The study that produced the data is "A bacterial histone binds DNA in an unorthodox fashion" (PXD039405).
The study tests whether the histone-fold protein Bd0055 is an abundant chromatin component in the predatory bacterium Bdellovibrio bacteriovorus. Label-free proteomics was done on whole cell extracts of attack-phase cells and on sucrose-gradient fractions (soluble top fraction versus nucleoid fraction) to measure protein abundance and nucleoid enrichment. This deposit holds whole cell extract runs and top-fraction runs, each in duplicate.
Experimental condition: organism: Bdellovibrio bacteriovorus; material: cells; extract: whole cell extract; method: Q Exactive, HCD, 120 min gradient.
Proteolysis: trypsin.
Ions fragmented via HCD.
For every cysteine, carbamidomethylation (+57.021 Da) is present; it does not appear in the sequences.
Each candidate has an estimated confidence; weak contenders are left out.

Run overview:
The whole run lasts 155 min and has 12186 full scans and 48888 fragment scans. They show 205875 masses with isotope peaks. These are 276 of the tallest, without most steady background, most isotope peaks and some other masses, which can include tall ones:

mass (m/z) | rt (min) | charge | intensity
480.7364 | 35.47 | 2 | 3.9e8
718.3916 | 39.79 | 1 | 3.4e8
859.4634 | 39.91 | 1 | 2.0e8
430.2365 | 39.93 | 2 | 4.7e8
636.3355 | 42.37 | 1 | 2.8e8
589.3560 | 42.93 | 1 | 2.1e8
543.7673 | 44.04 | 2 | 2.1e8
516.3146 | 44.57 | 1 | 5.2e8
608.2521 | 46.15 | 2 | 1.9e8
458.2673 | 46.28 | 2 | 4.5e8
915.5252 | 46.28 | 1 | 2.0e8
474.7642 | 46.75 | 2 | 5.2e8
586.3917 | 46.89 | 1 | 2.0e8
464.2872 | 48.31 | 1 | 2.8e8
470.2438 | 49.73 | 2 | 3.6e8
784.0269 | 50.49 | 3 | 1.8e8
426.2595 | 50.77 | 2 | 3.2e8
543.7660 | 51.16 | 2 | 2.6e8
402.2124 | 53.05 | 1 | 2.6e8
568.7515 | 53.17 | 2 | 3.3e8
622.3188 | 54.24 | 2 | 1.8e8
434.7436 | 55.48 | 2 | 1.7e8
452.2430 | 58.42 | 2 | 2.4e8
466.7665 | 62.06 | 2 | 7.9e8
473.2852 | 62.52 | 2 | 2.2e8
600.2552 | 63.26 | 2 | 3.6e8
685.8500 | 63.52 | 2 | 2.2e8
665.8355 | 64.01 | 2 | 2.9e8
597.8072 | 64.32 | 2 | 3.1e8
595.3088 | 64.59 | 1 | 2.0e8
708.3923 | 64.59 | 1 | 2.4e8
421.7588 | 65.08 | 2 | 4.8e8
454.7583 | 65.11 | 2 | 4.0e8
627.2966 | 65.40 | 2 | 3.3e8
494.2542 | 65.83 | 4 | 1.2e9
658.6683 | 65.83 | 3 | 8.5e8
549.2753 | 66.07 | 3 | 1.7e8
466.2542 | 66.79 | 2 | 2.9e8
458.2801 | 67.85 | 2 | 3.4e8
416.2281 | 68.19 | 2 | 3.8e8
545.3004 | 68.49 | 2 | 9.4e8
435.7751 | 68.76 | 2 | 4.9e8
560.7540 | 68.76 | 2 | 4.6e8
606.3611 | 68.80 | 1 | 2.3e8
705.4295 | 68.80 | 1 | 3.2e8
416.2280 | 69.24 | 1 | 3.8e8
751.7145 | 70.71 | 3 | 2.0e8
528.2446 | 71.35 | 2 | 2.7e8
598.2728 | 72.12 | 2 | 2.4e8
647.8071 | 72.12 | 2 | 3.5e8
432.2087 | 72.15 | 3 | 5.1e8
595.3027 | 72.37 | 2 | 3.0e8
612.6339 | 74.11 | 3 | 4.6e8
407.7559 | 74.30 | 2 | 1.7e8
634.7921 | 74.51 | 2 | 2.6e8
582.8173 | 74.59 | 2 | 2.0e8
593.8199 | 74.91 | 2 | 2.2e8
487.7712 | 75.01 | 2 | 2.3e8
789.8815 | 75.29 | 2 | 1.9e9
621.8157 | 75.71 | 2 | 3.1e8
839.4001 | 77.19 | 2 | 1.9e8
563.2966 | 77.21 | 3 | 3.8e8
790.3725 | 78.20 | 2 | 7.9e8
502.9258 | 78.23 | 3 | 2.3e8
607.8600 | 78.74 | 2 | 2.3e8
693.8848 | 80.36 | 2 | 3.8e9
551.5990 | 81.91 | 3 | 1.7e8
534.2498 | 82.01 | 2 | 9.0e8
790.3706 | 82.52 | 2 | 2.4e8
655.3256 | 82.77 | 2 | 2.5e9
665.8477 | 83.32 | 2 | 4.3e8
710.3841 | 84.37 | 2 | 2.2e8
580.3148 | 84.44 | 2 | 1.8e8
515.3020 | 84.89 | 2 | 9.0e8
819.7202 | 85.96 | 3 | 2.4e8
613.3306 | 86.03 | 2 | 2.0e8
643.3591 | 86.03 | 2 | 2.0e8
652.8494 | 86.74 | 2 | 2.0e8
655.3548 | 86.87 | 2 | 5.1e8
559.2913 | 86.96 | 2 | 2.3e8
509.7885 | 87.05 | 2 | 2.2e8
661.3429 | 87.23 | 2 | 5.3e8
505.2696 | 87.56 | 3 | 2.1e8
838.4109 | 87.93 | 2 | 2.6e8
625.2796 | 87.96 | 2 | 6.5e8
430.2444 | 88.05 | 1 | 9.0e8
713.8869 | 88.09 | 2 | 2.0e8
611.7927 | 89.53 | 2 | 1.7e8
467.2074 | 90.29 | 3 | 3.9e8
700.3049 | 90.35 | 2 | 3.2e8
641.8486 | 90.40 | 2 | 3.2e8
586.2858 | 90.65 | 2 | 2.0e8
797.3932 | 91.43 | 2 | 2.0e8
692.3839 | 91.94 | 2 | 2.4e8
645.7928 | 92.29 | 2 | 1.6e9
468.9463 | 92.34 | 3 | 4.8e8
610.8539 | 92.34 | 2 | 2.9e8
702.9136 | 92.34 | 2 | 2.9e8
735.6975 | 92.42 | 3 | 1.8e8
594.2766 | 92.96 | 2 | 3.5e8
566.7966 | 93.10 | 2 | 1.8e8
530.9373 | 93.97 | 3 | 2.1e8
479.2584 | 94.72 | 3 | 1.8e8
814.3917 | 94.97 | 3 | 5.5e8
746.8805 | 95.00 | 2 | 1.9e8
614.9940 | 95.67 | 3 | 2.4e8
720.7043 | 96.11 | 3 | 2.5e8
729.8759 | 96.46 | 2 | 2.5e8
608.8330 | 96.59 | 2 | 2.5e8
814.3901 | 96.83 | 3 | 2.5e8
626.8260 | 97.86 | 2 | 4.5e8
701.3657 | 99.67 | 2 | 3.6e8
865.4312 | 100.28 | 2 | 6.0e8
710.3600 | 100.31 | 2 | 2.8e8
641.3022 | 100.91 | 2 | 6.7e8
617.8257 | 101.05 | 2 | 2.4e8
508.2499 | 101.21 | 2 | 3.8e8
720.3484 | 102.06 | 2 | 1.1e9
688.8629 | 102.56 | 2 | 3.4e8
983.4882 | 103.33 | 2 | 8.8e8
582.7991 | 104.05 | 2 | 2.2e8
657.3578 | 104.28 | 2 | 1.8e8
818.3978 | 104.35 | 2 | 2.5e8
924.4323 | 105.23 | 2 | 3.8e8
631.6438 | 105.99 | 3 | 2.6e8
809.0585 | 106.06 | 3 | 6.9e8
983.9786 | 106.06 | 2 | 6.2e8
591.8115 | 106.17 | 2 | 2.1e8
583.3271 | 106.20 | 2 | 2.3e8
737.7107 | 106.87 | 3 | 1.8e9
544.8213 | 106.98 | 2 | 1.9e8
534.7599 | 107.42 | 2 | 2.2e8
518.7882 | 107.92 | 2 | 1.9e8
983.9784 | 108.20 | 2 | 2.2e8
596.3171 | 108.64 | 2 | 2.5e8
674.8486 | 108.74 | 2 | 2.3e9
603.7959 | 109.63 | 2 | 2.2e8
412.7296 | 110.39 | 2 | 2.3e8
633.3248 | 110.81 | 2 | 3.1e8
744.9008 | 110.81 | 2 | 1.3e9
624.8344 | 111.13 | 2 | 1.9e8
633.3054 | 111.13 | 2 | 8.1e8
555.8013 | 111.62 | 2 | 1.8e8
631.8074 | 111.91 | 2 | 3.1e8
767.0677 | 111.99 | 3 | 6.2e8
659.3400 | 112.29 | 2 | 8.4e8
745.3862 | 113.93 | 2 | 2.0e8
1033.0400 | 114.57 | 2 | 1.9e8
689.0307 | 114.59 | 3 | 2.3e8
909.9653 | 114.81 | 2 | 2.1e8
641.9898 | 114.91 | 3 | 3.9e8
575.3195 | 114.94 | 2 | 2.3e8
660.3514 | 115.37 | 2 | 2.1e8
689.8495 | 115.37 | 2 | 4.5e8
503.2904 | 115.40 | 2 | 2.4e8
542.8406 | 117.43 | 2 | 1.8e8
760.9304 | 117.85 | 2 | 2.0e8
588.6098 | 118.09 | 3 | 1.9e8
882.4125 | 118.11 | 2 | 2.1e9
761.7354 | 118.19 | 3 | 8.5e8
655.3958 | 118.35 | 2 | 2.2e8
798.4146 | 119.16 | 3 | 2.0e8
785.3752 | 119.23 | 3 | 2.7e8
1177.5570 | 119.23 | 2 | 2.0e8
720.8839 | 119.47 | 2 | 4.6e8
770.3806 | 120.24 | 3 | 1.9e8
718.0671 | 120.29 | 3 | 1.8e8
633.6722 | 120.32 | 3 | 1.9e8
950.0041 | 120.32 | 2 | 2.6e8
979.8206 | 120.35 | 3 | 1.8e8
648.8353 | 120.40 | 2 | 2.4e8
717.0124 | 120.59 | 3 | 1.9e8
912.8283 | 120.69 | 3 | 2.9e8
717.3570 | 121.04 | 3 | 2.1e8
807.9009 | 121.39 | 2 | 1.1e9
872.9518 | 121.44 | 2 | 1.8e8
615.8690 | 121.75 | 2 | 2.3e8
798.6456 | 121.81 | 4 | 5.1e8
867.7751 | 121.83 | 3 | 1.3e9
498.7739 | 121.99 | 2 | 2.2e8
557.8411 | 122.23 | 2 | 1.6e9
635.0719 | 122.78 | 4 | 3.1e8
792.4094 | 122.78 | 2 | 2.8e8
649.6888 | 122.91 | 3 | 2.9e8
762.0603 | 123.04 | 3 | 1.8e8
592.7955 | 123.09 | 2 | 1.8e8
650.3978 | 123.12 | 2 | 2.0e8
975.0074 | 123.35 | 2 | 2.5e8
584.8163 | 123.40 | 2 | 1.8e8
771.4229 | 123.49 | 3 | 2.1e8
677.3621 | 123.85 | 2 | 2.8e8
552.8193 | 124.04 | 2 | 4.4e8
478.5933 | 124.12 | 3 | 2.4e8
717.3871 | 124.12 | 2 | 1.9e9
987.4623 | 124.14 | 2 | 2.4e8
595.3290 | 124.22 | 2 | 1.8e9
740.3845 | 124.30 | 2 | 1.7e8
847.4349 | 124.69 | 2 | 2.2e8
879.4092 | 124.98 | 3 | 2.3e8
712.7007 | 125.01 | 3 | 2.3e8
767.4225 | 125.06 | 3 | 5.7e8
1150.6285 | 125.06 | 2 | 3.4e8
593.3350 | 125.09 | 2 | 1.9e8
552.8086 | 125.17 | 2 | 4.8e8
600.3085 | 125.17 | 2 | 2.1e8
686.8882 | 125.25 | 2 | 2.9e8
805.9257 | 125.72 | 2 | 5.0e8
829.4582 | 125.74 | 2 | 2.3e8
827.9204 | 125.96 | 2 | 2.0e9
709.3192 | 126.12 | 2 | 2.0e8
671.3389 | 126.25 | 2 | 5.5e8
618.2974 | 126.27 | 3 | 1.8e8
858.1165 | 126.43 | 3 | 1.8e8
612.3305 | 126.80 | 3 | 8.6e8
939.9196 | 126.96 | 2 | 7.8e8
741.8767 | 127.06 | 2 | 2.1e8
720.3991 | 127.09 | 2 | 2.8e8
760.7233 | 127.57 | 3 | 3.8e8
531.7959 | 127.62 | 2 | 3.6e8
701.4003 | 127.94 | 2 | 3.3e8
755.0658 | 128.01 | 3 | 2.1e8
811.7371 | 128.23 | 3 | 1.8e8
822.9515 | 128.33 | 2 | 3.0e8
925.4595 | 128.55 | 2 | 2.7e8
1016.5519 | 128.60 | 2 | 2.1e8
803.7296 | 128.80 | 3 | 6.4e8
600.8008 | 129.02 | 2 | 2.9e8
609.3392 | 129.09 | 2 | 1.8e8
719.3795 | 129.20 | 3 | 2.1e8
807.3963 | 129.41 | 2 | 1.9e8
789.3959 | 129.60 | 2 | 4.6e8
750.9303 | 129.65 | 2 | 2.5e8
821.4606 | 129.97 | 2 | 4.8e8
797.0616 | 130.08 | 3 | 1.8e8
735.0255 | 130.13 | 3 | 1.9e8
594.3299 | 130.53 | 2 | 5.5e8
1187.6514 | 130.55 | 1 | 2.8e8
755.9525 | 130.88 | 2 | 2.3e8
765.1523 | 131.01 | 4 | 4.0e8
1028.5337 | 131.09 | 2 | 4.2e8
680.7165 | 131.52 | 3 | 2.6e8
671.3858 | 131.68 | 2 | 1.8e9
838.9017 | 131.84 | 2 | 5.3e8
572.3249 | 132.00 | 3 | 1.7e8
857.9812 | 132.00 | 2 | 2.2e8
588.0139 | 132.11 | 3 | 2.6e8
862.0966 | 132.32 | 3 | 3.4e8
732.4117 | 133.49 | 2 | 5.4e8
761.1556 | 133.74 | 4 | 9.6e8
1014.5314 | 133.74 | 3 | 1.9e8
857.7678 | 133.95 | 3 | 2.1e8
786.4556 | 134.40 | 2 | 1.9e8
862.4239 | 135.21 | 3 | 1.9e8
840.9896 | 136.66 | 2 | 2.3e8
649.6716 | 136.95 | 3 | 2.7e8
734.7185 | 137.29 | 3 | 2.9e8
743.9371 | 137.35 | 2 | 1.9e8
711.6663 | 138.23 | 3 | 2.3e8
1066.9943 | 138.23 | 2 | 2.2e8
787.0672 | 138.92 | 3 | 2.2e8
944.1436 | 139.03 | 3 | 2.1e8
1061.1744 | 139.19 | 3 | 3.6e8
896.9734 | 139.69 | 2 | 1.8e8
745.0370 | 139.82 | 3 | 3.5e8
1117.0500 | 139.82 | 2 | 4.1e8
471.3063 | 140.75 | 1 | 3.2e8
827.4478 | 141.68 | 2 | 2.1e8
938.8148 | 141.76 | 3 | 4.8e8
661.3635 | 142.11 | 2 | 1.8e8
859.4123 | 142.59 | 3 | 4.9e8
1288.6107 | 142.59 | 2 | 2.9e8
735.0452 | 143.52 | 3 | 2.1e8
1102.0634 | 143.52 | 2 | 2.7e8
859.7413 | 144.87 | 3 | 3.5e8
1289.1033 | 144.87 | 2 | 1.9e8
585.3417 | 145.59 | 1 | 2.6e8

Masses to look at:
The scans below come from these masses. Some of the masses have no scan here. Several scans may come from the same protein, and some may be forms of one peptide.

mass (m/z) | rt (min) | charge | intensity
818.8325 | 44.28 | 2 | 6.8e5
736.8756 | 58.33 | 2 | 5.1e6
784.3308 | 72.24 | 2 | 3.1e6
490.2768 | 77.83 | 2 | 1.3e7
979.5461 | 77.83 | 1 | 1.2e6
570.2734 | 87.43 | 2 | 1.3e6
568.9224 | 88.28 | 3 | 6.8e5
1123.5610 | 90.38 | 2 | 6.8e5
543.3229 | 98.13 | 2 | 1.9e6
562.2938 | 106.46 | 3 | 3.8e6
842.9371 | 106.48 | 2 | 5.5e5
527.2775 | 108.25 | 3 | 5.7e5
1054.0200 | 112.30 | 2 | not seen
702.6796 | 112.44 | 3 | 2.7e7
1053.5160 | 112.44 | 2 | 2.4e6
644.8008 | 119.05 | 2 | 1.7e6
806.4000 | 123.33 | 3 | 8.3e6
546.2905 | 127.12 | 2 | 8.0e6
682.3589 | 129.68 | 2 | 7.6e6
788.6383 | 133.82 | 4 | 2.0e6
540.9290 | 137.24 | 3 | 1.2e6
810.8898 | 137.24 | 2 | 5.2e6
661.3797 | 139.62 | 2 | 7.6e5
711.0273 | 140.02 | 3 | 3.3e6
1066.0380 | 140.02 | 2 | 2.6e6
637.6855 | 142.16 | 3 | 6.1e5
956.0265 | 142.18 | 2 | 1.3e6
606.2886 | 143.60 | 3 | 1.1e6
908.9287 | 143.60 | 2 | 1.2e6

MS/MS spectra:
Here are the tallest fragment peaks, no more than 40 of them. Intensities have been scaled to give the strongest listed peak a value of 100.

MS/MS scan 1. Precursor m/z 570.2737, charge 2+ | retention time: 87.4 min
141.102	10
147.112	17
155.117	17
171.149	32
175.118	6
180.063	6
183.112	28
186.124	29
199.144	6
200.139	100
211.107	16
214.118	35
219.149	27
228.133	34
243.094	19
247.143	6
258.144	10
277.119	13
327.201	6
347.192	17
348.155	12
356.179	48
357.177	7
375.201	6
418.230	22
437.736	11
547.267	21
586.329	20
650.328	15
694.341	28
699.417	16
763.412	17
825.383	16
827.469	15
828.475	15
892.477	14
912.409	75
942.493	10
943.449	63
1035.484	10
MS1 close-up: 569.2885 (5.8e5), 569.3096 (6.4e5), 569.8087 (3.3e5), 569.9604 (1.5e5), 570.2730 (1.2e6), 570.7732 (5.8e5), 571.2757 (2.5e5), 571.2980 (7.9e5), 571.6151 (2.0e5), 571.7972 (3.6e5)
First choice: NLSMFEAAEK, probability 99%
What each peak is:
141.102	10	n/a
147.112	17	y1
155.117	17	n/a
171.149	32	n/a
175.118	6	n/a
180.063	6	n/a
183.112	28	n/a
186.124	29	n/a
199.144	6	n/a
200.139	100	a2
211.107	16	b2-NH3
214.118	35	n/a
219.149	27	n/a
228.133	34	b2
243.094	19	n/a
247.143	6	n/a
258.144	10	y2-H2O
277.119	13	FE internal
327.201	6	n/a
347.192	17	y3
348.155	12	FEA internal
356.179	48	n/a
357.177	7	n/a
375.201	6	n/a
418.230	22	y4
437.736	11	n/a
547.267	21	y5
586.329	20	n/a
650.328	15	n/a
694.341	28	y6
699.417	16	n/a
763.412	17	n/a
825.383	16	y7
827.469	15	n/a
828.475	15	n/a
892.477	14	n/a
912.409	75	y8
942.493	10	n/a
943.449	63	n/a
1035.484	10	n/a

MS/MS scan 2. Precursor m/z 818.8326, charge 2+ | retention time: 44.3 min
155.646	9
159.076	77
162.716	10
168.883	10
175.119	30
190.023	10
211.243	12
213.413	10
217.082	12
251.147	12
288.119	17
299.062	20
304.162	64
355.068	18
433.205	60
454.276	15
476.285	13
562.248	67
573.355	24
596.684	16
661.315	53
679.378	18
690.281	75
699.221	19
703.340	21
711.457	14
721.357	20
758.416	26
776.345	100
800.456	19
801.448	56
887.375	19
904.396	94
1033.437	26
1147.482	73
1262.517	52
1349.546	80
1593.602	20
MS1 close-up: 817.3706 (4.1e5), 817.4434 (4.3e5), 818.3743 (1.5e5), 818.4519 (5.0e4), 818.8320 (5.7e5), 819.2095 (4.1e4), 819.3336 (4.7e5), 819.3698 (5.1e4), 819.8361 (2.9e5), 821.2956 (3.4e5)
First choice: SAESDNEQDVEEER, probability 99%
What each peak is:
155.646	9	n/a
159.076	77	b2
162.716	10	n/a
168.883	10	n/a
175.119	30	y1
190.023	10	n/a
211.243	12	n/a
213.413	10	n/a
217.082	12	ES internal
251.147	12	n/a
288.119	17	b3
299.062	20	n/a
304.162	64	y2
355.068	18	n/a
433.205	60	y3
454.276	15	n/a
476.285	13	n/a
562.248	67	y4
573.355	24	n/a
596.684	16	n/a
661.315	53	y5
679.378	18	n/a
690.281	75	n/a
699.221	19	n/a
703.340	21	n/a
711.457	14	n/a
721.357	20	n/a
758.416	26	n/a
776.345	100	y6
800.456	19	n/a
801.448	56	n/a
887.375	19	y7-NH3
904.396	94	y7
1033.437	26	y8
1147.482	73	y9
1262.517	52	y10
1349.546	80	y11
1593.602	20	n/a

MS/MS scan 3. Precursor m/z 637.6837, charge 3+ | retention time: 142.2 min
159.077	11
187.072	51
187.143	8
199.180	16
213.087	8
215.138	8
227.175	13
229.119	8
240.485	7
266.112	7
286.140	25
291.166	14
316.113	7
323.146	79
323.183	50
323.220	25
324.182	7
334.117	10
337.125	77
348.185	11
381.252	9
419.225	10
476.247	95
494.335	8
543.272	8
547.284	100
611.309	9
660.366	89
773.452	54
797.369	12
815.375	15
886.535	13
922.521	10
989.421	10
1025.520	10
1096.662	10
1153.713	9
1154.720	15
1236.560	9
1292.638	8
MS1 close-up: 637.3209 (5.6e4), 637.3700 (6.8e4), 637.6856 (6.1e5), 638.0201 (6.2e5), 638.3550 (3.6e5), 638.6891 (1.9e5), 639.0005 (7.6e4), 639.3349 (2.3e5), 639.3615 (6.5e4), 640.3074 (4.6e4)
First choice: DAVETLEGPLLILAGAGSGK, probability 99%
What each peak is:
159.077	11	a2
187.072	51	b2
187.143	8	TL-CO internal
199.180	16	LL-CO internal
213.087	8	n/a
215.138	8	TL internal
227.175	13	LL internal
229.119	8	VE internal
240.485	7	n/a
266.112	7	n/a
286.140	25	b3
291.166	14	y3
316.113	7	n/a
323.146	79	n/a
323.183	50	n/a
323.220	25	n/a
324.182	7	n/a
334.117	10	n/a
337.125	77	n/a
348.185	11	y4
381.252	9	GPLL internal
419.225	10	y5
476.247	95	y6
494.335	8	n/a
543.272	8	n/a
547.284	100	y7
611.309	9	b6-H2O
660.366	89	y8
773.452	54	y9
797.369	12	b8-H2O
815.375	15	b8
886.535	13	y10
922.521	10	n/a
989.421	10	n/a
1025.520	10	b10
1096.662	10	y12
1153.713	9	n/a
1154.720	15	n/a
1236.560	9	n/a
1292.638	8	n/a

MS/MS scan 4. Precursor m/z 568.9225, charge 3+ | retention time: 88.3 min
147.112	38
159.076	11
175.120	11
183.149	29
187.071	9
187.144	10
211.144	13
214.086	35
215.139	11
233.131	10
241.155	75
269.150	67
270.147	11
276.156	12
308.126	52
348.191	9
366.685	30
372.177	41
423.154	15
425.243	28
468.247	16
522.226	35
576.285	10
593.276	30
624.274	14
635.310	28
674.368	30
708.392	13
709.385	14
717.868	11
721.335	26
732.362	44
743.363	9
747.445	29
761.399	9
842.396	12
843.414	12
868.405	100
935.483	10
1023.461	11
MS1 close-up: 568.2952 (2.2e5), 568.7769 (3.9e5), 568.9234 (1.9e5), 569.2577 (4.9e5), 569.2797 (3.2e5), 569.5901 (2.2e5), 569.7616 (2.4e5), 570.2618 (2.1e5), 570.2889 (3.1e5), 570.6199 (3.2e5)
First choice: unknown

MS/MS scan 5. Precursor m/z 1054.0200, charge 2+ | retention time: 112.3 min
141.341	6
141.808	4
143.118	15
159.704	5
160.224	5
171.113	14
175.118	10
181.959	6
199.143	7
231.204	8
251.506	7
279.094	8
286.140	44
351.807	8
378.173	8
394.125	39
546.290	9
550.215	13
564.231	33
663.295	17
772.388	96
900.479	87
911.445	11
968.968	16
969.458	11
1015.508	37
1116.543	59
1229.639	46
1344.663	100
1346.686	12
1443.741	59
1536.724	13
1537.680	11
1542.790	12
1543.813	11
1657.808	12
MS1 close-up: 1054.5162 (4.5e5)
First choice: GIDYDVVDLTDKPEEIER picked at isotope +1, probability 99%
What each peak is:
141.341	6	n/a
141.808	4	n/a
143.118	15	a2
159.704	5	n/a
160.224	5	n/a
171.113	14	b2
175.118	10	y1
181.959	6	n/a
199.143	7	VV internal
231.204	8	n/a
251.506	7	n/a
279.094	8	n/a
286.140	44	b3
351.807	8	n/a
378.173	8	n/a
394.125	39	DYD internal
546.290	9	y4
550.215	13	n/a
564.231	33	b5
663.295	17	b6
772.388	96	y6
900.479	87	y7
911.445	11	n/a
968.968	16	n/a
969.458	11	n/a
1015.508	37	y8
1116.543	59	y9
1229.639	46	y10
1344.663	100	y11
1346.686	12	n/a
1443.741	59	y12
1536.724	13	n/a
1537.680	11	n/a
1542.790	12	y13
1543.813	11	n/a
1657.808	12	y14

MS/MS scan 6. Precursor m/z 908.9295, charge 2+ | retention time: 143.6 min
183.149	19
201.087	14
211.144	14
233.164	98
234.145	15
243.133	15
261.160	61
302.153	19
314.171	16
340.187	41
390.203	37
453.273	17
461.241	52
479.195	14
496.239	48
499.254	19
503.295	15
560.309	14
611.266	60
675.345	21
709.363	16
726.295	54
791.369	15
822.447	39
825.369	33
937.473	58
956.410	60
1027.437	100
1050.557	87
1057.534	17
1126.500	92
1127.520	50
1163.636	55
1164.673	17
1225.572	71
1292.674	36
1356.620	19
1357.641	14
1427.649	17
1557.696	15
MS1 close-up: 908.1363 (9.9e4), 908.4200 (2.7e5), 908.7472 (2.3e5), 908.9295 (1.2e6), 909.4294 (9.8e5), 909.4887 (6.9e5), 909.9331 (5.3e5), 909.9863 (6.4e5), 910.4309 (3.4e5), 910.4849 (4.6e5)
First choice: FLEAMVVAMVDDFDSK, probability 99%
What each peak is:
183.149	19	n/a
201.087	14	EA internal
211.144	14	n/a
233.164	98	a2
234.145	15	y2
243.133	15	LE internal
261.160	61	b2
302.153	19	AMV internal
314.171	16	LEA internal
340.187	41	n/a
390.203	37	b3
453.273	17	n/a
461.241	52	b4
479.195	14	n/a
496.239	48	y4
499.254	19	n/a
503.295	15	n/a
560.309	14	n/a
611.266	60	y5
675.345	21	n/a
709.363	16	n/a
726.295	54	y6
791.369	15	n/a
822.447	39	n/a
825.369	33	y7
937.473	58	n/a
956.410	60	y8
1027.437	100	y9
1050.557	87	n/a
1057.534	17	n/a
1126.500	92	y10
1127.520	50	n/a
1163.636	55	n/a
1164.673	17	n/a
1225.572	71	y11
1292.674	36	n/a
1356.620	19	y12
1357.641	14	n/a
1427.649	17	y13
1557.696	15	n/a
Probable co-eluting peptide: SLDPLEILDITTANFR, 2+, precursor 909.49. Ions: 709.363: y6, 822.447: y7, 937.473: y8, 1050.557: y9, 1163.636: y10

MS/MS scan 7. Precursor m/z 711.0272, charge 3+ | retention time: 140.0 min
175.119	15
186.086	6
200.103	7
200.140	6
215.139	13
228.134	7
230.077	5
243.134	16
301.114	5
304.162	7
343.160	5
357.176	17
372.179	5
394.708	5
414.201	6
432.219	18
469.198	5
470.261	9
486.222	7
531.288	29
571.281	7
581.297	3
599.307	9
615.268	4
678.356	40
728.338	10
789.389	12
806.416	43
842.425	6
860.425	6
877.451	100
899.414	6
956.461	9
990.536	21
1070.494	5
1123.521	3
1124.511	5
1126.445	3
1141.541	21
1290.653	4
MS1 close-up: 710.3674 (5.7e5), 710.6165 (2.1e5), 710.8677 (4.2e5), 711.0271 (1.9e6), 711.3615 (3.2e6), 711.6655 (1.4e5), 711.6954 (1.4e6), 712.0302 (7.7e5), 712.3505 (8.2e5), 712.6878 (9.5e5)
First choice: IENLEELDNAIAQFVQER, probability 99%
What each peak is:
175.119	15	y1
186.086	6	NA internal
200.103	7	AQ internal
200.140	6	NL-CO internal
215.139	13	a2
228.134	7	NL internal
230.077	5	DN internal
243.134	16	b2
301.114	5	DNA internal
304.162	7	y2
343.160	5	LDN internal
357.176	17	b3
372.179	5	LEE internal
394.708	5	y6-H2O(2+)
414.201	6	LDNA internal
432.219	18	y3
469.198	5	n/a
470.261	9	b4
486.222	7	ENLE internal
531.288	29	y4
571.281	7	n/a
581.297	3	b5-H2O
599.307	9	b5
615.268	4	n/a
678.356	40	y5
728.338	10	b6
789.389	12	y6-NH3
806.416	43	y6
842.425	6	n/a
860.425	6	y7-NH3
877.451	100	y7
899.414	6	n/a
956.461	9	b8
990.536	21	y8
1070.494	5	b9
1123.521	3	b10-H2O
1124.511	5	b10-NH3
1126.445	3	n/a
1141.541	21	b10
1290.653	4	y11

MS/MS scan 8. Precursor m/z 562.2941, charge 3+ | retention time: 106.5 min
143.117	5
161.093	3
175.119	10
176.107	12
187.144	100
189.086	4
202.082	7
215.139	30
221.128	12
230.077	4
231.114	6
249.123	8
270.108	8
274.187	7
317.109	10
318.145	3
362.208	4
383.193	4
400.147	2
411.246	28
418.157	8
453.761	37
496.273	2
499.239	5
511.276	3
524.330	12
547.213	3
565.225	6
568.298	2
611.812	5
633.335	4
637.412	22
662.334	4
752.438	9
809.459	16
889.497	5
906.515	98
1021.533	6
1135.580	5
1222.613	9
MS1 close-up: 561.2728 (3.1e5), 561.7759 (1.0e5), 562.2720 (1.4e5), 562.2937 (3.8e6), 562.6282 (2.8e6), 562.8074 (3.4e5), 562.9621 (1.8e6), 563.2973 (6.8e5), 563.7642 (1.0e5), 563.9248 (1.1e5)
First choice: TLFTSNDPGDLIHVR, probability 99%
What each peak is:
143.117	5	n/a
161.093	3	TS-CO internal
175.119	10	y1
176.107	12	n/a
187.144	100	a2
189.086	4	TS internal
202.082	7	SN internal
215.139	30	b2
221.128	12	FT-CO internal
230.077	4	ND internal
231.114	6	FT-H2O internal
249.123	8	FT internal
270.108	8	DPG internal
274.187	7	y2
317.109	10	SND internal
318.145	3	n/a
362.208	4	b3
383.193	4	PGDL internal
400.147	2	n/a
411.246	28	y3
418.157	8	TSND internal
453.761	37	y8(2+)
496.273	2	PGDLI internal
499.239	5	n/a
511.276	3	y9(2+)
524.330	12	y4
547.213	3	n/a
565.225	6	n/a
568.298	2	y10(2+)
611.812	5	y11(2+)
633.335	4	PGDLIH internal
637.412	22	y5
662.334	4	y12(2+)
752.438	9	y6
809.459	16	y7
889.497	5	y8-NH3
906.515	98	y8
1021.533	6	y9
1135.580	5	y10
1222.613	9	y11

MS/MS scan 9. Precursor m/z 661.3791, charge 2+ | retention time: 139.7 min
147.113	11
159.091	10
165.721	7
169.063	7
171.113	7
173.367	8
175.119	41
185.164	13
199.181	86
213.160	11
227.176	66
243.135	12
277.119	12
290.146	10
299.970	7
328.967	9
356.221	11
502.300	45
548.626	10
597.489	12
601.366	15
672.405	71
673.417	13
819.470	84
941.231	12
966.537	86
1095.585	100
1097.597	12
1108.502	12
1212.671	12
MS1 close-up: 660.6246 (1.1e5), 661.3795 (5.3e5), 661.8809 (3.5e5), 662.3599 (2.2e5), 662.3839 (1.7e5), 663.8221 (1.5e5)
First choice: LLEFFAVVLDR, probability 99%
What each peak is:
147.113	11	n/a
159.091	10	n/a
165.721	7	n/a
169.063	7	n/a
171.113	7	AV internal
173.367	8	n/a
175.119	41	y1
185.164	13	VL-CO internal
199.181	86	a2
213.160	11	VL internal
227.176	66	b2
243.135	12	LE internal
277.119	12	EF internal
290.146	10	y2
299.970	7	n/a
328.967	9	n/a
356.221	11	b3
502.300	45	y4
548.626	10	n/a
597.489	12	n/a
601.366	15	y5
672.405	71	y6
673.417	13	n/a
819.470	84	y7
941.231	12	n/a
966.537	86	y8
1095.585	100	y9
1097.597	12	n/a
1108.502	12	n/a
1212.671	12	n/a

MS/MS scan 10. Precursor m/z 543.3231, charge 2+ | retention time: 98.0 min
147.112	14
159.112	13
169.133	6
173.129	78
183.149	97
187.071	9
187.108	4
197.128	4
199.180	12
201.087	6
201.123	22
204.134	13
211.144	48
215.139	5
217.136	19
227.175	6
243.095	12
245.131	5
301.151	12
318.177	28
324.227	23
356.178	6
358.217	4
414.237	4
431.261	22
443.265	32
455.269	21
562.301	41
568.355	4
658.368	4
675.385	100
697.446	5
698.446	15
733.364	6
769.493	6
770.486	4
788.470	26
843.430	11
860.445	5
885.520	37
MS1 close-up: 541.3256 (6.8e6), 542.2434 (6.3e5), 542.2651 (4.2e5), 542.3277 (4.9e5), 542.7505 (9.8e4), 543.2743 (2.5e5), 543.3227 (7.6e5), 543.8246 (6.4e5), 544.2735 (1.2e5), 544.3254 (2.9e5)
First choice: TVPIIMINGK, probability 99%
What each peak is:
147.112	14	y1
159.112	13	n/a
169.133	6	VP-CO internal
173.129	78	a2
183.149	97	PI-CO internal
187.071	9	n/a
187.108	4	y2-NH3
197.128	4	VP internal
199.180	12	II-CO internal
201.087	6	n/a
201.123	22	b2
204.134	13	y2
211.144	48	PI internal
215.139	5	n/a
217.136	19	IM-CO internal
227.175	6	II internal
243.095	12	n/a
245.131	5	IM internal
301.151	12	y3-NH3
318.177	28	y3
324.227	23	PII internal
356.178	6	n/a
358.217	4	IIM internal
414.237	4	y4-NH3
431.261	22	y4
443.265	32	y8(2+)
455.269	21	PIIM internal
562.301	41	y5
568.355	4	PIIMI internal
658.368	4	n/a
675.385	100	y6
697.446	5	n/a
698.446	15	n/a
733.364	6	n/a
769.493	6	n/a
770.486	4	n/a
788.470	26	y7
843.430	11	n/a
860.445	5	n/a
885.520	37	y8

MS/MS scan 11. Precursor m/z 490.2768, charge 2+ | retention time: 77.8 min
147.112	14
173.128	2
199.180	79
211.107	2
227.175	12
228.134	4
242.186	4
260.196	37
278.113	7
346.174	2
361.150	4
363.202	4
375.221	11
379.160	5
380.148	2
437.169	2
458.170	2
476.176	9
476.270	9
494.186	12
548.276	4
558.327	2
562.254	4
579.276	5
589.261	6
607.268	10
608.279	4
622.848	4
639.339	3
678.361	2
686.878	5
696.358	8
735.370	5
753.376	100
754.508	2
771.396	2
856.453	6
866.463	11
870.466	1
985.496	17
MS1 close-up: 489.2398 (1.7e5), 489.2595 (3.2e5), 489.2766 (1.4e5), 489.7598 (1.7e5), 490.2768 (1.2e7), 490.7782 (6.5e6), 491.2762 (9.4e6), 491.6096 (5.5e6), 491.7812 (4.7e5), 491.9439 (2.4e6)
First choice: LIGGYTDLK, probability 99%
What each peak is:
147.112	14	y1
173.128	2	n/a
199.180	79	a2
211.107	2	n/a
227.175	12	b2
228.134	4	IGG internal
242.186	4	y2-H2O
260.196	37	y2
278.113	7	GGY internal
346.174	2	n/a
361.150	4	n/a
363.202	4	n/a
375.221	11	y3
379.160	5	GGYT internal
380.148	2	n/a
437.169	2	GYTD internal
458.170	2	n/a
476.176	9	n/a
476.270	9	y4
494.186	12	n/a
548.276	4	n/a
558.327	2	n/a
562.254	4	n/a
579.276	5	n/a
589.261	6	n/a
607.268	10	n/a
608.279	4	n/a
622.848	4	n/a
639.339	3	y5
678.361	2	n/a
686.878	5	n/a
696.358	8	y6
735.370	5	y7-H2O
753.376	100	y7
754.508	2	n/a
771.396	2	n/a
856.453	6	n/a
866.463	11	y8
870.466	1	n/a
985.496	17	n/a

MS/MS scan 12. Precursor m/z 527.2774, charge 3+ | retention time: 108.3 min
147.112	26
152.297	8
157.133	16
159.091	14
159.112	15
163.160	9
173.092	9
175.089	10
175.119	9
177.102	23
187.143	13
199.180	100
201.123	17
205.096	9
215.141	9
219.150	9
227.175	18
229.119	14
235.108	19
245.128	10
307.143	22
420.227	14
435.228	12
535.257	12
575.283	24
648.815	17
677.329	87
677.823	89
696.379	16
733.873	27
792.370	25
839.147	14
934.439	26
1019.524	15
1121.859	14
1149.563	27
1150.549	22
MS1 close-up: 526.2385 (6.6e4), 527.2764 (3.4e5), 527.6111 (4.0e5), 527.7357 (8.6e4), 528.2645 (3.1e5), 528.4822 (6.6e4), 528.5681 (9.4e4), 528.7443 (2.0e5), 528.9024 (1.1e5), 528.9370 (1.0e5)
First choice: ILGFSEELRDICK, probability 99%
What each peak is:
147.112	26	y1
152.297	8	n/a
157.133	16	n/a
159.091	14	n/a
159.112	15	n/a
163.160	9	n/a
173.092	9	n/a
175.089	10	n/a
175.119	9	n/a
177.102	23	GF-CO internal
187.143	13	n/a
199.180	100	a2
201.123	17	DI-CO internal
205.096	9	GF internal
215.141	9	n/a
219.150	9	n/a
227.175	18	b2
229.119	14	DI internal
235.108	19	FS internal
245.128	10	n/a
307.143	22	y2
420.227	14	y3
435.228	12	n/a
535.257	12	y4
575.283	24	y9(2+)
648.815	17	y10(2+)
677.329	87	y11(2+)
677.823	89	n/a
696.379	16	n/a
733.873	27	y12(2+)
792.370	25	n/a
839.147	14	n/a
934.439	26	n/a
1019.524	15	n/a
1121.859	14	n/a
1149.563	27	y9
1150.549	22	n/a

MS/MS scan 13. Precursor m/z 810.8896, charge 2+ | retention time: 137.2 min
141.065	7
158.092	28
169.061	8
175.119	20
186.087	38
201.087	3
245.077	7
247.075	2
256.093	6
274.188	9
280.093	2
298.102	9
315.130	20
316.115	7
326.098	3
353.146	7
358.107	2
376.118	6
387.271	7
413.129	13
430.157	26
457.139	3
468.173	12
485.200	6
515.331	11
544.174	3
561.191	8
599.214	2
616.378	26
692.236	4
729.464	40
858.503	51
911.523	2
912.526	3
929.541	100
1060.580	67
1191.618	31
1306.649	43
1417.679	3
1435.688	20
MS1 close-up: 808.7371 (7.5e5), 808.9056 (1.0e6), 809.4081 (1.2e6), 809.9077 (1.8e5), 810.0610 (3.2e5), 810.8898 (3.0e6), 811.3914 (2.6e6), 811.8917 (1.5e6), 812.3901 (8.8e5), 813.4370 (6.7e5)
First choice: NAEDMMAELTQLVR, probability 99%
What each peak is:
141.065	7	n/a
158.092	28	a2
169.061	8	b2-NH3
175.119	20	y1
186.087	38	b2
201.087	3	AE internal
245.077	7	ED internal
247.075	2	DM internal
256.093	6	n/a
274.188	9	y2
280.093	2	n/a
298.102	9	b3-NH3
315.130	20	b3
316.115	7	AED internal
326.098	3	n/a
353.146	7	n/a
358.107	2	EDM-H2O internal
376.118	6	EDM internal
387.271	7	y3
413.129	13	b4-NH3
430.157	26	b4
457.139	3	n/a
468.173	12	n/a
485.200	6	n/a
515.331	11	y4
544.174	3	b5-NH3
561.191	8	b5
599.214	2	n/a
616.378	26	y5
692.236	4	b6
729.464	40	y6
858.503	51	y7
911.523	2	y8-H2O
912.526	3	y8-H2O M+1
929.541	100	y8
1060.580	67	y9
1191.618	31	y10
1306.649	43	y11
1417.679	3	y12-H2O
1435.688	20	y12

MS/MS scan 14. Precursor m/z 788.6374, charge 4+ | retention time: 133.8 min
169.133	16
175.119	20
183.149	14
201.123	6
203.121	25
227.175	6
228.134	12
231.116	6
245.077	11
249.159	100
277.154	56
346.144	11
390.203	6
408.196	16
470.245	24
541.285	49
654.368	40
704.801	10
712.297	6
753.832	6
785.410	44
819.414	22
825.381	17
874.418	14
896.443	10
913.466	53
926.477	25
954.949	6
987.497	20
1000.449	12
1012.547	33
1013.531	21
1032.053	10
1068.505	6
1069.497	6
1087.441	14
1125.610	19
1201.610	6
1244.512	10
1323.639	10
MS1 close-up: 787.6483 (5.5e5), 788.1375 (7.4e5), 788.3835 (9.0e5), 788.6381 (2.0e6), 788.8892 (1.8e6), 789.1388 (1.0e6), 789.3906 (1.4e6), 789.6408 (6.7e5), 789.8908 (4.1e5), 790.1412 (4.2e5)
First choice: YIMVDEYQDTNHIQYLLVQMLASAHR, probability 90%
What each peak is:
169.133	16	n/a
175.119	20	y1
183.149	14	n/a
201.123	6	n/a
203.121	25	MV-CO internal
227.175	6	LL internal
228.134	12	VQ internal
231.116	6	MV internal
245.077	11	DE internal
249.159	100	a2
277.154	56	b2
346.144	11	MVD internal
390.203	6	n/a
408.196	16	b3
470.245	24	y4
541.285	49	y5
654.368	40	y6
704.801	10	n/a
712.297	6	n/a
753.832	6	n/a
785.410	44	y7
819.414	22	n/a
825.381	17	n/a
874.418	14	n/a
896.443	10	y8-NH3
913.466	53	y8
926.477	25	n/a
954.949	6	n/a
987.497	20	n/a
1000.449	12	n/a
1012.547	33	y9
1013.531	21	n/a
1032.053	10	n/a
1068.505	6	n/a
1069.497	6	n/a
1087.441	14	n/a
1125.610	19	y10
1201.610	6	n/a
1244.512	10	n/a
1323.639	10	n/a

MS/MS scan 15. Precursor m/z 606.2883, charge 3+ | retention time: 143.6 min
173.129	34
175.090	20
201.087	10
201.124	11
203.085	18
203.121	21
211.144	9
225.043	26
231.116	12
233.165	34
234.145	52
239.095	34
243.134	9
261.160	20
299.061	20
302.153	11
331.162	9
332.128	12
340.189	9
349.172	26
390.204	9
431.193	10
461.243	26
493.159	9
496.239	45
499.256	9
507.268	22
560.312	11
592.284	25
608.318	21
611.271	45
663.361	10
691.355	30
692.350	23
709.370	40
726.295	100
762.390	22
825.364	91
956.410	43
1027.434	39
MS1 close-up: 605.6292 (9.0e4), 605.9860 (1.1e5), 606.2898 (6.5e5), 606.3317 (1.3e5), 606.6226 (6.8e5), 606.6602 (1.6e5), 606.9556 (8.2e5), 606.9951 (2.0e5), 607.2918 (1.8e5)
The same neutral mass as scan 6, in a different charge state and at about the same time. Recurring here: that scan's b4, y2, y4, y5, y6, y7, y8 and y9.
First choice: FLEAMVVAMVDDFDSK, probability 99%
What each peak is:
173.129	34	n/a
175.090	20	y3(2+)
201.087	10	EA internal
201.124	11	n/a
203.085	18	AM internal
203.121	21	MV-CO internal
211.144	9	n/a
225.043	26	n/a
231.116	12	MV internal
233.165	34	a2
234.145	52	y2
239.095	34	n/a
243.134	9	LE internal
261.160	20	b2
299.061	20	n/a
302.153	11	AMV internal
331.162	9	y3-H2O
332.128	12	EAM internal
340.189	9	n/a
349.172	26	y3
390.204	9	b3
431.193	10	n/a
461.243	26	b4
493.159	9	DDFD internal
496.239	45	y4
499.256	9	n/a
507.268	22	n/a
560.312	11	n/a
592.284	25	b5
608.318	21	n/a
611.271	45	y5
663.361	10	n/a
691.355	30	b6
692.350	23	n/a
709.370	40	n/a
726.295	100	y6
762.390	22	n/a
825.364	91	y7
956.410	43	y8
1027.434	39	y9

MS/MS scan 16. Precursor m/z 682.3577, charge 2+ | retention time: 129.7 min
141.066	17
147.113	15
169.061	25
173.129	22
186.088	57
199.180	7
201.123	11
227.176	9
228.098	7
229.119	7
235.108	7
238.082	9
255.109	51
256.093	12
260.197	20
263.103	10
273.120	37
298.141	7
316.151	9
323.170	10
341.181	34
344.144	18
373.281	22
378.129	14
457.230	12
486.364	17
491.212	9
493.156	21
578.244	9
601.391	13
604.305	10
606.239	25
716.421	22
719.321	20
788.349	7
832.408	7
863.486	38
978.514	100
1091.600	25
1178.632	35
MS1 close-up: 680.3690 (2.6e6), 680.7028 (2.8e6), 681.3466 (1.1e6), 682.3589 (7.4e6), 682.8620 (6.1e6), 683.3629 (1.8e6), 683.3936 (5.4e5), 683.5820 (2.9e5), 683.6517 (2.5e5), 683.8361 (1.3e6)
First choice: ANSLDFDDLLLK, probability 99%
What each peak is:
141.066	17	n/a
147.113	15	y1
169.061	25	b2-NH3
173.129	22	SL-CO internal
186.088	57	b2
199.180	7	LL-CO internal
201.123	11	SL internal
227.176	9	LL internal
228.098	7	n/a
229.119	7	LD internal
235.108	7	DF-CO internal
238.082	9	n/a
255.109	51	b3-H2O
256.093	12	b3-NH3
260.197	20	y2
263.103	10	DF internal
273.120	37	b3
298.141	7	SLD-H2O internal
316.151	9	SLD internal
323.170	10	n/a
341.181	34	n/a
344.144	18	DDL internal
373.281	22	y3
378.129	14	DFD internal
457.230	12	DDLL internal
486.364	17	y4
491.212	9	LDFD internal
493.156	21	DFDD internal
578.244	9	n/a
601.391	13	y5
604.305	10	n/a
606.239	25	n/a
716.421	22	y6
719.321	20	n/a
788.349	7	n/a
832.408	7	n/a
863.486	38	y7
978.514	100	y8
1091.600	25	y9
1178.632	35	y10

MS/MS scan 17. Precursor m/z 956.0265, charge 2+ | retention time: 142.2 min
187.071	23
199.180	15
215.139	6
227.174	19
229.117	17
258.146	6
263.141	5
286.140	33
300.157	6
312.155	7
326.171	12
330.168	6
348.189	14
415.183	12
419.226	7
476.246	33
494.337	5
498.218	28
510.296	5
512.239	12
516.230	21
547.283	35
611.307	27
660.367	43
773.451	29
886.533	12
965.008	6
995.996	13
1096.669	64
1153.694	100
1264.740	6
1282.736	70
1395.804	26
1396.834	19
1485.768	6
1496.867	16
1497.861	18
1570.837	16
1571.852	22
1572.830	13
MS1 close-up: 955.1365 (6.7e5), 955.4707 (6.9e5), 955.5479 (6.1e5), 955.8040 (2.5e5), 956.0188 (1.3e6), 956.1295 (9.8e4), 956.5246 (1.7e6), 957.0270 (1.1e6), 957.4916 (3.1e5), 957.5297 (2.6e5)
The same neutral mass as scan 3, at another charge and at about the same time. Recurring here: that scan's y4, y5, y6, y7, y8, y9, y10 and y12.
First choice: DAVETLEGPLLILAGAGSGK, probability 99%
What each peak is:
187.071	23	b2
199.180	15	LL-CO internal
215.139	6	TL internal
227.174	19	LL internal
229.117	17	VE internal
258.146	6	a3
263.141	5	n/a
286.140	33	b3
300.157	6	AVE internal
312.155	7	VET-H2O internal
326.171	12	n/a
330.168	6	VET internal
348.189	14	y4
415.183	12	b4
419.226	7	y5
476.246	33	y6
494.337	5	n/a
498.218	28	b5-H2O
510.296	5	n/a
512.239	12	n/a
516.230	21	b5
547.283	35	y7
611.307	27	b6-H2O
660.367	43	y8
773.451	29	y9
886.533	12	y10
965.008	6	n/a
995.996	13	n/a
1096.669	64	y12
1153.694	100	y13
1264.740	6	n/a
1282.736	70	y14
1395.804	26	n/a
1396.834	19	n/a
1485.768	6	n/a
1496.867	16	y16
1497.861	18	y16 M+1
1570.837	16	n/a
1571.852	22	n/a
1572.830	13	n/a

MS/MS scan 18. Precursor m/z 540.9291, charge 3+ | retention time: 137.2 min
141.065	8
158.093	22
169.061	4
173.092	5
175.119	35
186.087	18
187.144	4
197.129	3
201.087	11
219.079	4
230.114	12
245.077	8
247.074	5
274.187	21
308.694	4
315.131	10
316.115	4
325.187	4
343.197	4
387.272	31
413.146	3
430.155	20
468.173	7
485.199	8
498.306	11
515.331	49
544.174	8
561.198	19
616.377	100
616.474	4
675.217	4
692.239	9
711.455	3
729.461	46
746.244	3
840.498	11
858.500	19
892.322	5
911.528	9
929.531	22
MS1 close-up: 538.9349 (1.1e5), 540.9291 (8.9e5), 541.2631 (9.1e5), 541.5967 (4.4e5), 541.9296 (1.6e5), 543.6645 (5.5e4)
The same neutral mass as scan 13, at another charge and at about the same time. Shared peaks include that scan's b6, y1, y2, y3, y4, y5, y6 and y7.
First choice: NAEDMMAELTQLVR, probability 99%
What each peak is:
141.065	8	n/a
158.093	22	a2
169.061	4	b2-NH3
173.092	5	AE-CO internal
175.119	35	y1
186.087	18	b2
187.144	4	n/a
197.129	3	n/a
201.087	11	AE internal
219.079	4	DM-CO internal
230.114	12	TQ internal
245.077	8	ED internal
247.074	5	DM internal
274.187	21	y2
308.694	4	y5(2+)
315.131	10	b3
316.115	4	AED internal
325.187	4	LTQ-H2O internal
343.197	4	LTQ internal
387.272	31	y3
413.146	3	n/a
430.155	20	b4
468.173	7	n/a
485.199	8	n/a
498.306	11	y4-NH3
515.331	49	y4
544.174	8	b5-NH3
561.198	19	b5
616.377	100	y5
616.474	4	n/a
675.217	4	b6-NH3
692.239	9	b6
711.455	3	y6-H2O
729.461	46	y6
746.244	3	b7-NH3
840.498	11	y7-H2O
858.500	19	y7
892.322	5	b8
911.528	9	y8-H2O
929.531	22	n/a

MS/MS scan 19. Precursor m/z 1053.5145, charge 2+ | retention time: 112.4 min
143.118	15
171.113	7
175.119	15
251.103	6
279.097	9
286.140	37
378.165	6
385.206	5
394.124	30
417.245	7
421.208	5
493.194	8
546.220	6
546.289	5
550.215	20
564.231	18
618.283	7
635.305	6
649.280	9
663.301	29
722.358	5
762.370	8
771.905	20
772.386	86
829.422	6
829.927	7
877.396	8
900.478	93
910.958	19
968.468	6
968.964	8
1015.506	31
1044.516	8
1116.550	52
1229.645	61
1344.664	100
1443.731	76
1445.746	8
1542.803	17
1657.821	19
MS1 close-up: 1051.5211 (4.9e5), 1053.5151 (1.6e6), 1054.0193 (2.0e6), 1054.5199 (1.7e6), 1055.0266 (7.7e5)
First choice: GIDYDVVDLTDKPEEIER, probability 99%
What each peak is:
143.118	15	a2
171.113	7	b2
175.119	15	y1
251.103	6	DY-CO internal
279.097	9	DY internal
286.140	37	b3
378.165	6	YDV internal
385.206	5	n/a
394.124	30	DYD internal
417.245	7	y3
421.208	5	n/a
493.194	8	DYDV internal
546.220	6	b5-H2O
546.289	5	y4
550.215	20	n/a
564.231	18	b5
618.283	7	n/a
635.305	6	a6
649.280	9	n/a
663.301	29	b6
722.358	5	n/a
762.370	8	b7
771.905	20	y13(2+)
772.386	86	y6
829.422	6	y14(2+)
829.927	7	y14(2+) M+1
877.396	8	b8
900.478	93	y7
910.958	19	y15(2+)
968.468	6	y16(2+)
968.964	8	y16(2+) M+1
1015.506	31	y8
1044.516	8	p-H2O(2+)
1116.550	52	y9
1229.645	61	y10
1344.664	100	y11
1443.731	76	y12
1445.746	8	n/a
1542.803	17	y13
1657.821	19	y14

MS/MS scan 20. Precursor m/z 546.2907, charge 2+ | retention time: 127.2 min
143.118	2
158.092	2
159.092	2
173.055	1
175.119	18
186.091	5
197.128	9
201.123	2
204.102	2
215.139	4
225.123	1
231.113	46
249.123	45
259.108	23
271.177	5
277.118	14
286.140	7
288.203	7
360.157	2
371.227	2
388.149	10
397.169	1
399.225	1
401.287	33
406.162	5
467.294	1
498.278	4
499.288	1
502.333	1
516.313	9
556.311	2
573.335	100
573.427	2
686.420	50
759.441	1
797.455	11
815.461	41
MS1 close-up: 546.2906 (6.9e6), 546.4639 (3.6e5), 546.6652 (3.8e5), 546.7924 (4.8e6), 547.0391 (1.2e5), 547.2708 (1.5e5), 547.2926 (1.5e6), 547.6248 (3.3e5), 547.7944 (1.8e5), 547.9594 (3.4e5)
First choice: EFEIGDILR, probability 99%
What each peak is:
143.118	2	n/a
158.092	2	y1-NH3
159.092	2	n/a
173.055	1	GD internal
175.119	18	y1
186.091	5	n/a
197.128	9	n/a
201.123	2	n/a
204.102	2	n/a
215.139	4	n/a
225.123	1	n/a
231.113	46	n/a
249.123	45	a2
259.108	23	b2-H2O
271.177	5	y2-NH3
277.118	14	b2
286.140	7	IGD internal
288.203	7	y2
360.157	2	n/a
371.227	2	n/a
388.149	10	b3-H2O
397.169	1	n/a
399.225	1	y7-H2O(2+)
401.287	33	y3
406.162	5	b3
467.294	1	n/a
498.278	4	n/a
499.288	1	y4-NH3
502.333	1	n/a
516.313	9	y4
556.311	2	y5-NH3
573.335	100	y5
573.427	2	n/a
686.420	50	y6
759.441	1	n/a
797.455	11	y7-H2O
815.461	41	y7

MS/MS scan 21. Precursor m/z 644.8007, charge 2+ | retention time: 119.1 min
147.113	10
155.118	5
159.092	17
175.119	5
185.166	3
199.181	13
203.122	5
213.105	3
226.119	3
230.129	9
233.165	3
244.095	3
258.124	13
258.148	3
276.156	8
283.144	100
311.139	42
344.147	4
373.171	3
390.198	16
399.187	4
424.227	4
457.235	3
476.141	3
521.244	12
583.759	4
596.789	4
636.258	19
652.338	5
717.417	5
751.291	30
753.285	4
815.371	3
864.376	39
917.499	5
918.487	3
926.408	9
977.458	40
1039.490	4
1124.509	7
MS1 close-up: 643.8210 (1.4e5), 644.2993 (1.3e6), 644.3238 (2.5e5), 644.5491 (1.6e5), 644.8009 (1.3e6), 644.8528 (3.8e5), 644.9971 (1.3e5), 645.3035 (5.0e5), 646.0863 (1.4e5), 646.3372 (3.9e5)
First choice: YFLLDDMNEK picked at isotope +1, probability 99%
What each peak is:
147.113	10	y1
155.118	5	n/a
159.092	17	n/a
175.119	5	n/a
185.166	3	n/a
199.181	13	n/a
203.122	5	n/a
213.105	3	n/a
226.119	3	n/a
230.129	9	n/a
233.165	3	n/a
244.095	3	NE internal
258.124	13	n/a
258.148	3	y2-H2O
276.156	8	y2
283.144	100	a2
311.139	42	b2
344.147	4	LDD internal
373.171	3	y3-NH3
390.198	16	y3
399.187	4	n/a
424.227	4	b3
457.235	3	n/a
476.141	3	DDMN internal
521.244	12	y4
583.759	4	n/a
596.789	4	n/a
636.258	19	y5
652.338	5	b5
717.417	5	n/a
751.291	30	y6
753.285	4	n/a
815.371	3	n/a
864.376	39	y7
917.499	5	n/a
918.487	3	n/a
926.408	9	n/a
977.458	40	y8
1039.490	4	n/a
1124.509	7	y9

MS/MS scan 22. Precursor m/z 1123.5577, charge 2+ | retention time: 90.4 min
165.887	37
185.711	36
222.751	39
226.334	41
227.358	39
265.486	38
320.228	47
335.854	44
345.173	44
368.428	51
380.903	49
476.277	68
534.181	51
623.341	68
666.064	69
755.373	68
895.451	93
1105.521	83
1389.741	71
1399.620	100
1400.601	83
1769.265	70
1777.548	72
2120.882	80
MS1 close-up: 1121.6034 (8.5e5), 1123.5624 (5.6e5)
First choice: no peptide assigned

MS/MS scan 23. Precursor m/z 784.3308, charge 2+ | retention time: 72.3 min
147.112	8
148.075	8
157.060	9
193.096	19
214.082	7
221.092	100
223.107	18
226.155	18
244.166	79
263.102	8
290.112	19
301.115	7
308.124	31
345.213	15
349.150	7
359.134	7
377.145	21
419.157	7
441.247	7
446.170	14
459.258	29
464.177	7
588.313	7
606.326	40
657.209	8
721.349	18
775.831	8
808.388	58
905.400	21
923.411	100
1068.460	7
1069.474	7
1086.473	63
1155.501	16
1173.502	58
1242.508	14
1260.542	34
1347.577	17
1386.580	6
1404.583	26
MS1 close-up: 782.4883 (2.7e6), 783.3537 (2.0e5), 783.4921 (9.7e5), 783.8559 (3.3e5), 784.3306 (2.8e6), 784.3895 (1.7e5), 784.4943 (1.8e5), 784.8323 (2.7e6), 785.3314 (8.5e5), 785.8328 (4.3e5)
First choice: YGSSSYDSDFGGTPK, probability 99%
What each peak is:
147.112	8	y1
148.075	8	n/a
157.060	9	n/a
193.096	19	a2
214.082	7	n/a
221.092	100	b2
223.107	18	n/a
226.155	18	y2-H2O
244.166	79	y2
263.102	8	DF internal
290.112	19	b3-H2O
301.115	7	n/a
308.124	31	b3
345.213	15	y3
349.150	7	n/a
359.134	7	n/a
377.145	21	b4-H2O
419.157	7	n/a
441.247	7	y5-H2O
446.170	14	n/a
459.258	29	y5
464.177	7	b5-H2O
588.313	7	y6-H2O
606.326	40	y6
657.209	8	n/a
721.349	18	y7
775.831	8	p-NH3(2+)
808.388	58	y8
905.400	21	y9-H2O
923.411	100	y9
1068.460	7	y10-H2O
1069.474	7	n/a
1086.473	63	y10
1155.501	16	y11-H2O
1173.502	58	y11
1242.508	14	y12-H2O
1260.542	34	y12
1347.577	17	y13
1386.580	6	y14-H2O
1404.583	26	y14

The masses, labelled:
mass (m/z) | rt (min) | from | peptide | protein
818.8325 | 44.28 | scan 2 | SAESDNEQDVEEER | pcrA
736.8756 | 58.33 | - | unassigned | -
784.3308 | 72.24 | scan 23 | YGSSSYDSDFGGTPK | pcrA
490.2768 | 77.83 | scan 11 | LIGGYTDLK | grxC
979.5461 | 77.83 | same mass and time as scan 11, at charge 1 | LIGGYTDLK | grxC
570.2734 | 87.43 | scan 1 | NLSMFEAAEK | pcrA
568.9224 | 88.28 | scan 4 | unassigned | -
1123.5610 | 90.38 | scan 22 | unassigned | -
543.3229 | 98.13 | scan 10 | TVPIIMINGK | grxC
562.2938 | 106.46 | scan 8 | TLFTSNDPGDLIHVR | pcrA
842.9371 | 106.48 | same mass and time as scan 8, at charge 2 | TLFTSNDPGDLIHVR | pcrA
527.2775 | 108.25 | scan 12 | ILGFSEELRDICK | HD-hydrolase domain containing protein (Q6MIN6)
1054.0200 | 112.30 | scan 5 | GIDYDVVDLTDKPEEIER picked at isotope +1 | grxC
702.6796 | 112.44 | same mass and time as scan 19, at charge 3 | GIDYDVVDLTDKPEEIER | grxC
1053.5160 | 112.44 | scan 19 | GIDYDVVDLTDKPEEIER | grxC
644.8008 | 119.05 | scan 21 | YFLLDDMNEK picked at isotope +1 | HD-hydrolase domain containing protein (Q6MIN6)
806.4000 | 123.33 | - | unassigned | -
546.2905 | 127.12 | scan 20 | EFEIGDILR | HD-hydrolase domain containing protein (Q6MIN6)
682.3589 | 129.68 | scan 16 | ANSLDFDDLLLK | pcrA
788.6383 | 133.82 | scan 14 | YIMVDEYQDTNHIQYLLVQMLASAHR | pcrA
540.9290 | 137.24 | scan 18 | NAEDMMAELTQLVR | HD-hydrolase domain containing protein (Q6MIN6)
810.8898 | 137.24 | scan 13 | NAEDMMAELTQLVR | HD-hydrolase domain containing protein (Q6MIN6)
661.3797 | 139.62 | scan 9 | LLEFFAVVLDR | pcrA
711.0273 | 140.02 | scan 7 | IENLEELDNAIAQFVQER | pcrA
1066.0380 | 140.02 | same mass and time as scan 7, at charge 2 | IENLEELDNAIAQFVQER | pcrA
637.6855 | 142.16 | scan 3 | DAVETLEGPLLILAGAGSGK | pcrA
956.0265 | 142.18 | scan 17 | DAVETLEGPLLILAGAGSGK | pcrA
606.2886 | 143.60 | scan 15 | FLEAMVVAMVDDFDSK | HD-hydrolase domain containing protein (Q6MIN6)
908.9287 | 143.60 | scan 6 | FLEAMVVAMVDDFDSK | HD-hydrolase domain containing protein (Q6MIN6)

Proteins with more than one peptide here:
- Scans 1, 2, 3, 7, 8, 9, 14, 16, 17 and 23: 9 peptides of DNA 3'-5' helicase (pcrA, Q6MI36). These scans cover residues 17-36, 190-201, 222-247, 313-327, 441-450, 484-494, 513-530, 590-603 and 663-677 of its 762 residues.
- Scans 5, 10, 11 and 19: 3 peptides of Glutaredoxin (grxC, Q6MNE8). These scans cover residues 40-57 and 66-84 of its 98 residues.
- Scans 6, 12, 13, 15, 18, 20 and 21: 5 peptides of HD-hydrolase domain containing protein (Bd3117, Q6MIN6). These scans cover residues 61-69, 108-121, 235-247, 267-282 and 310-319 of its 320 residues.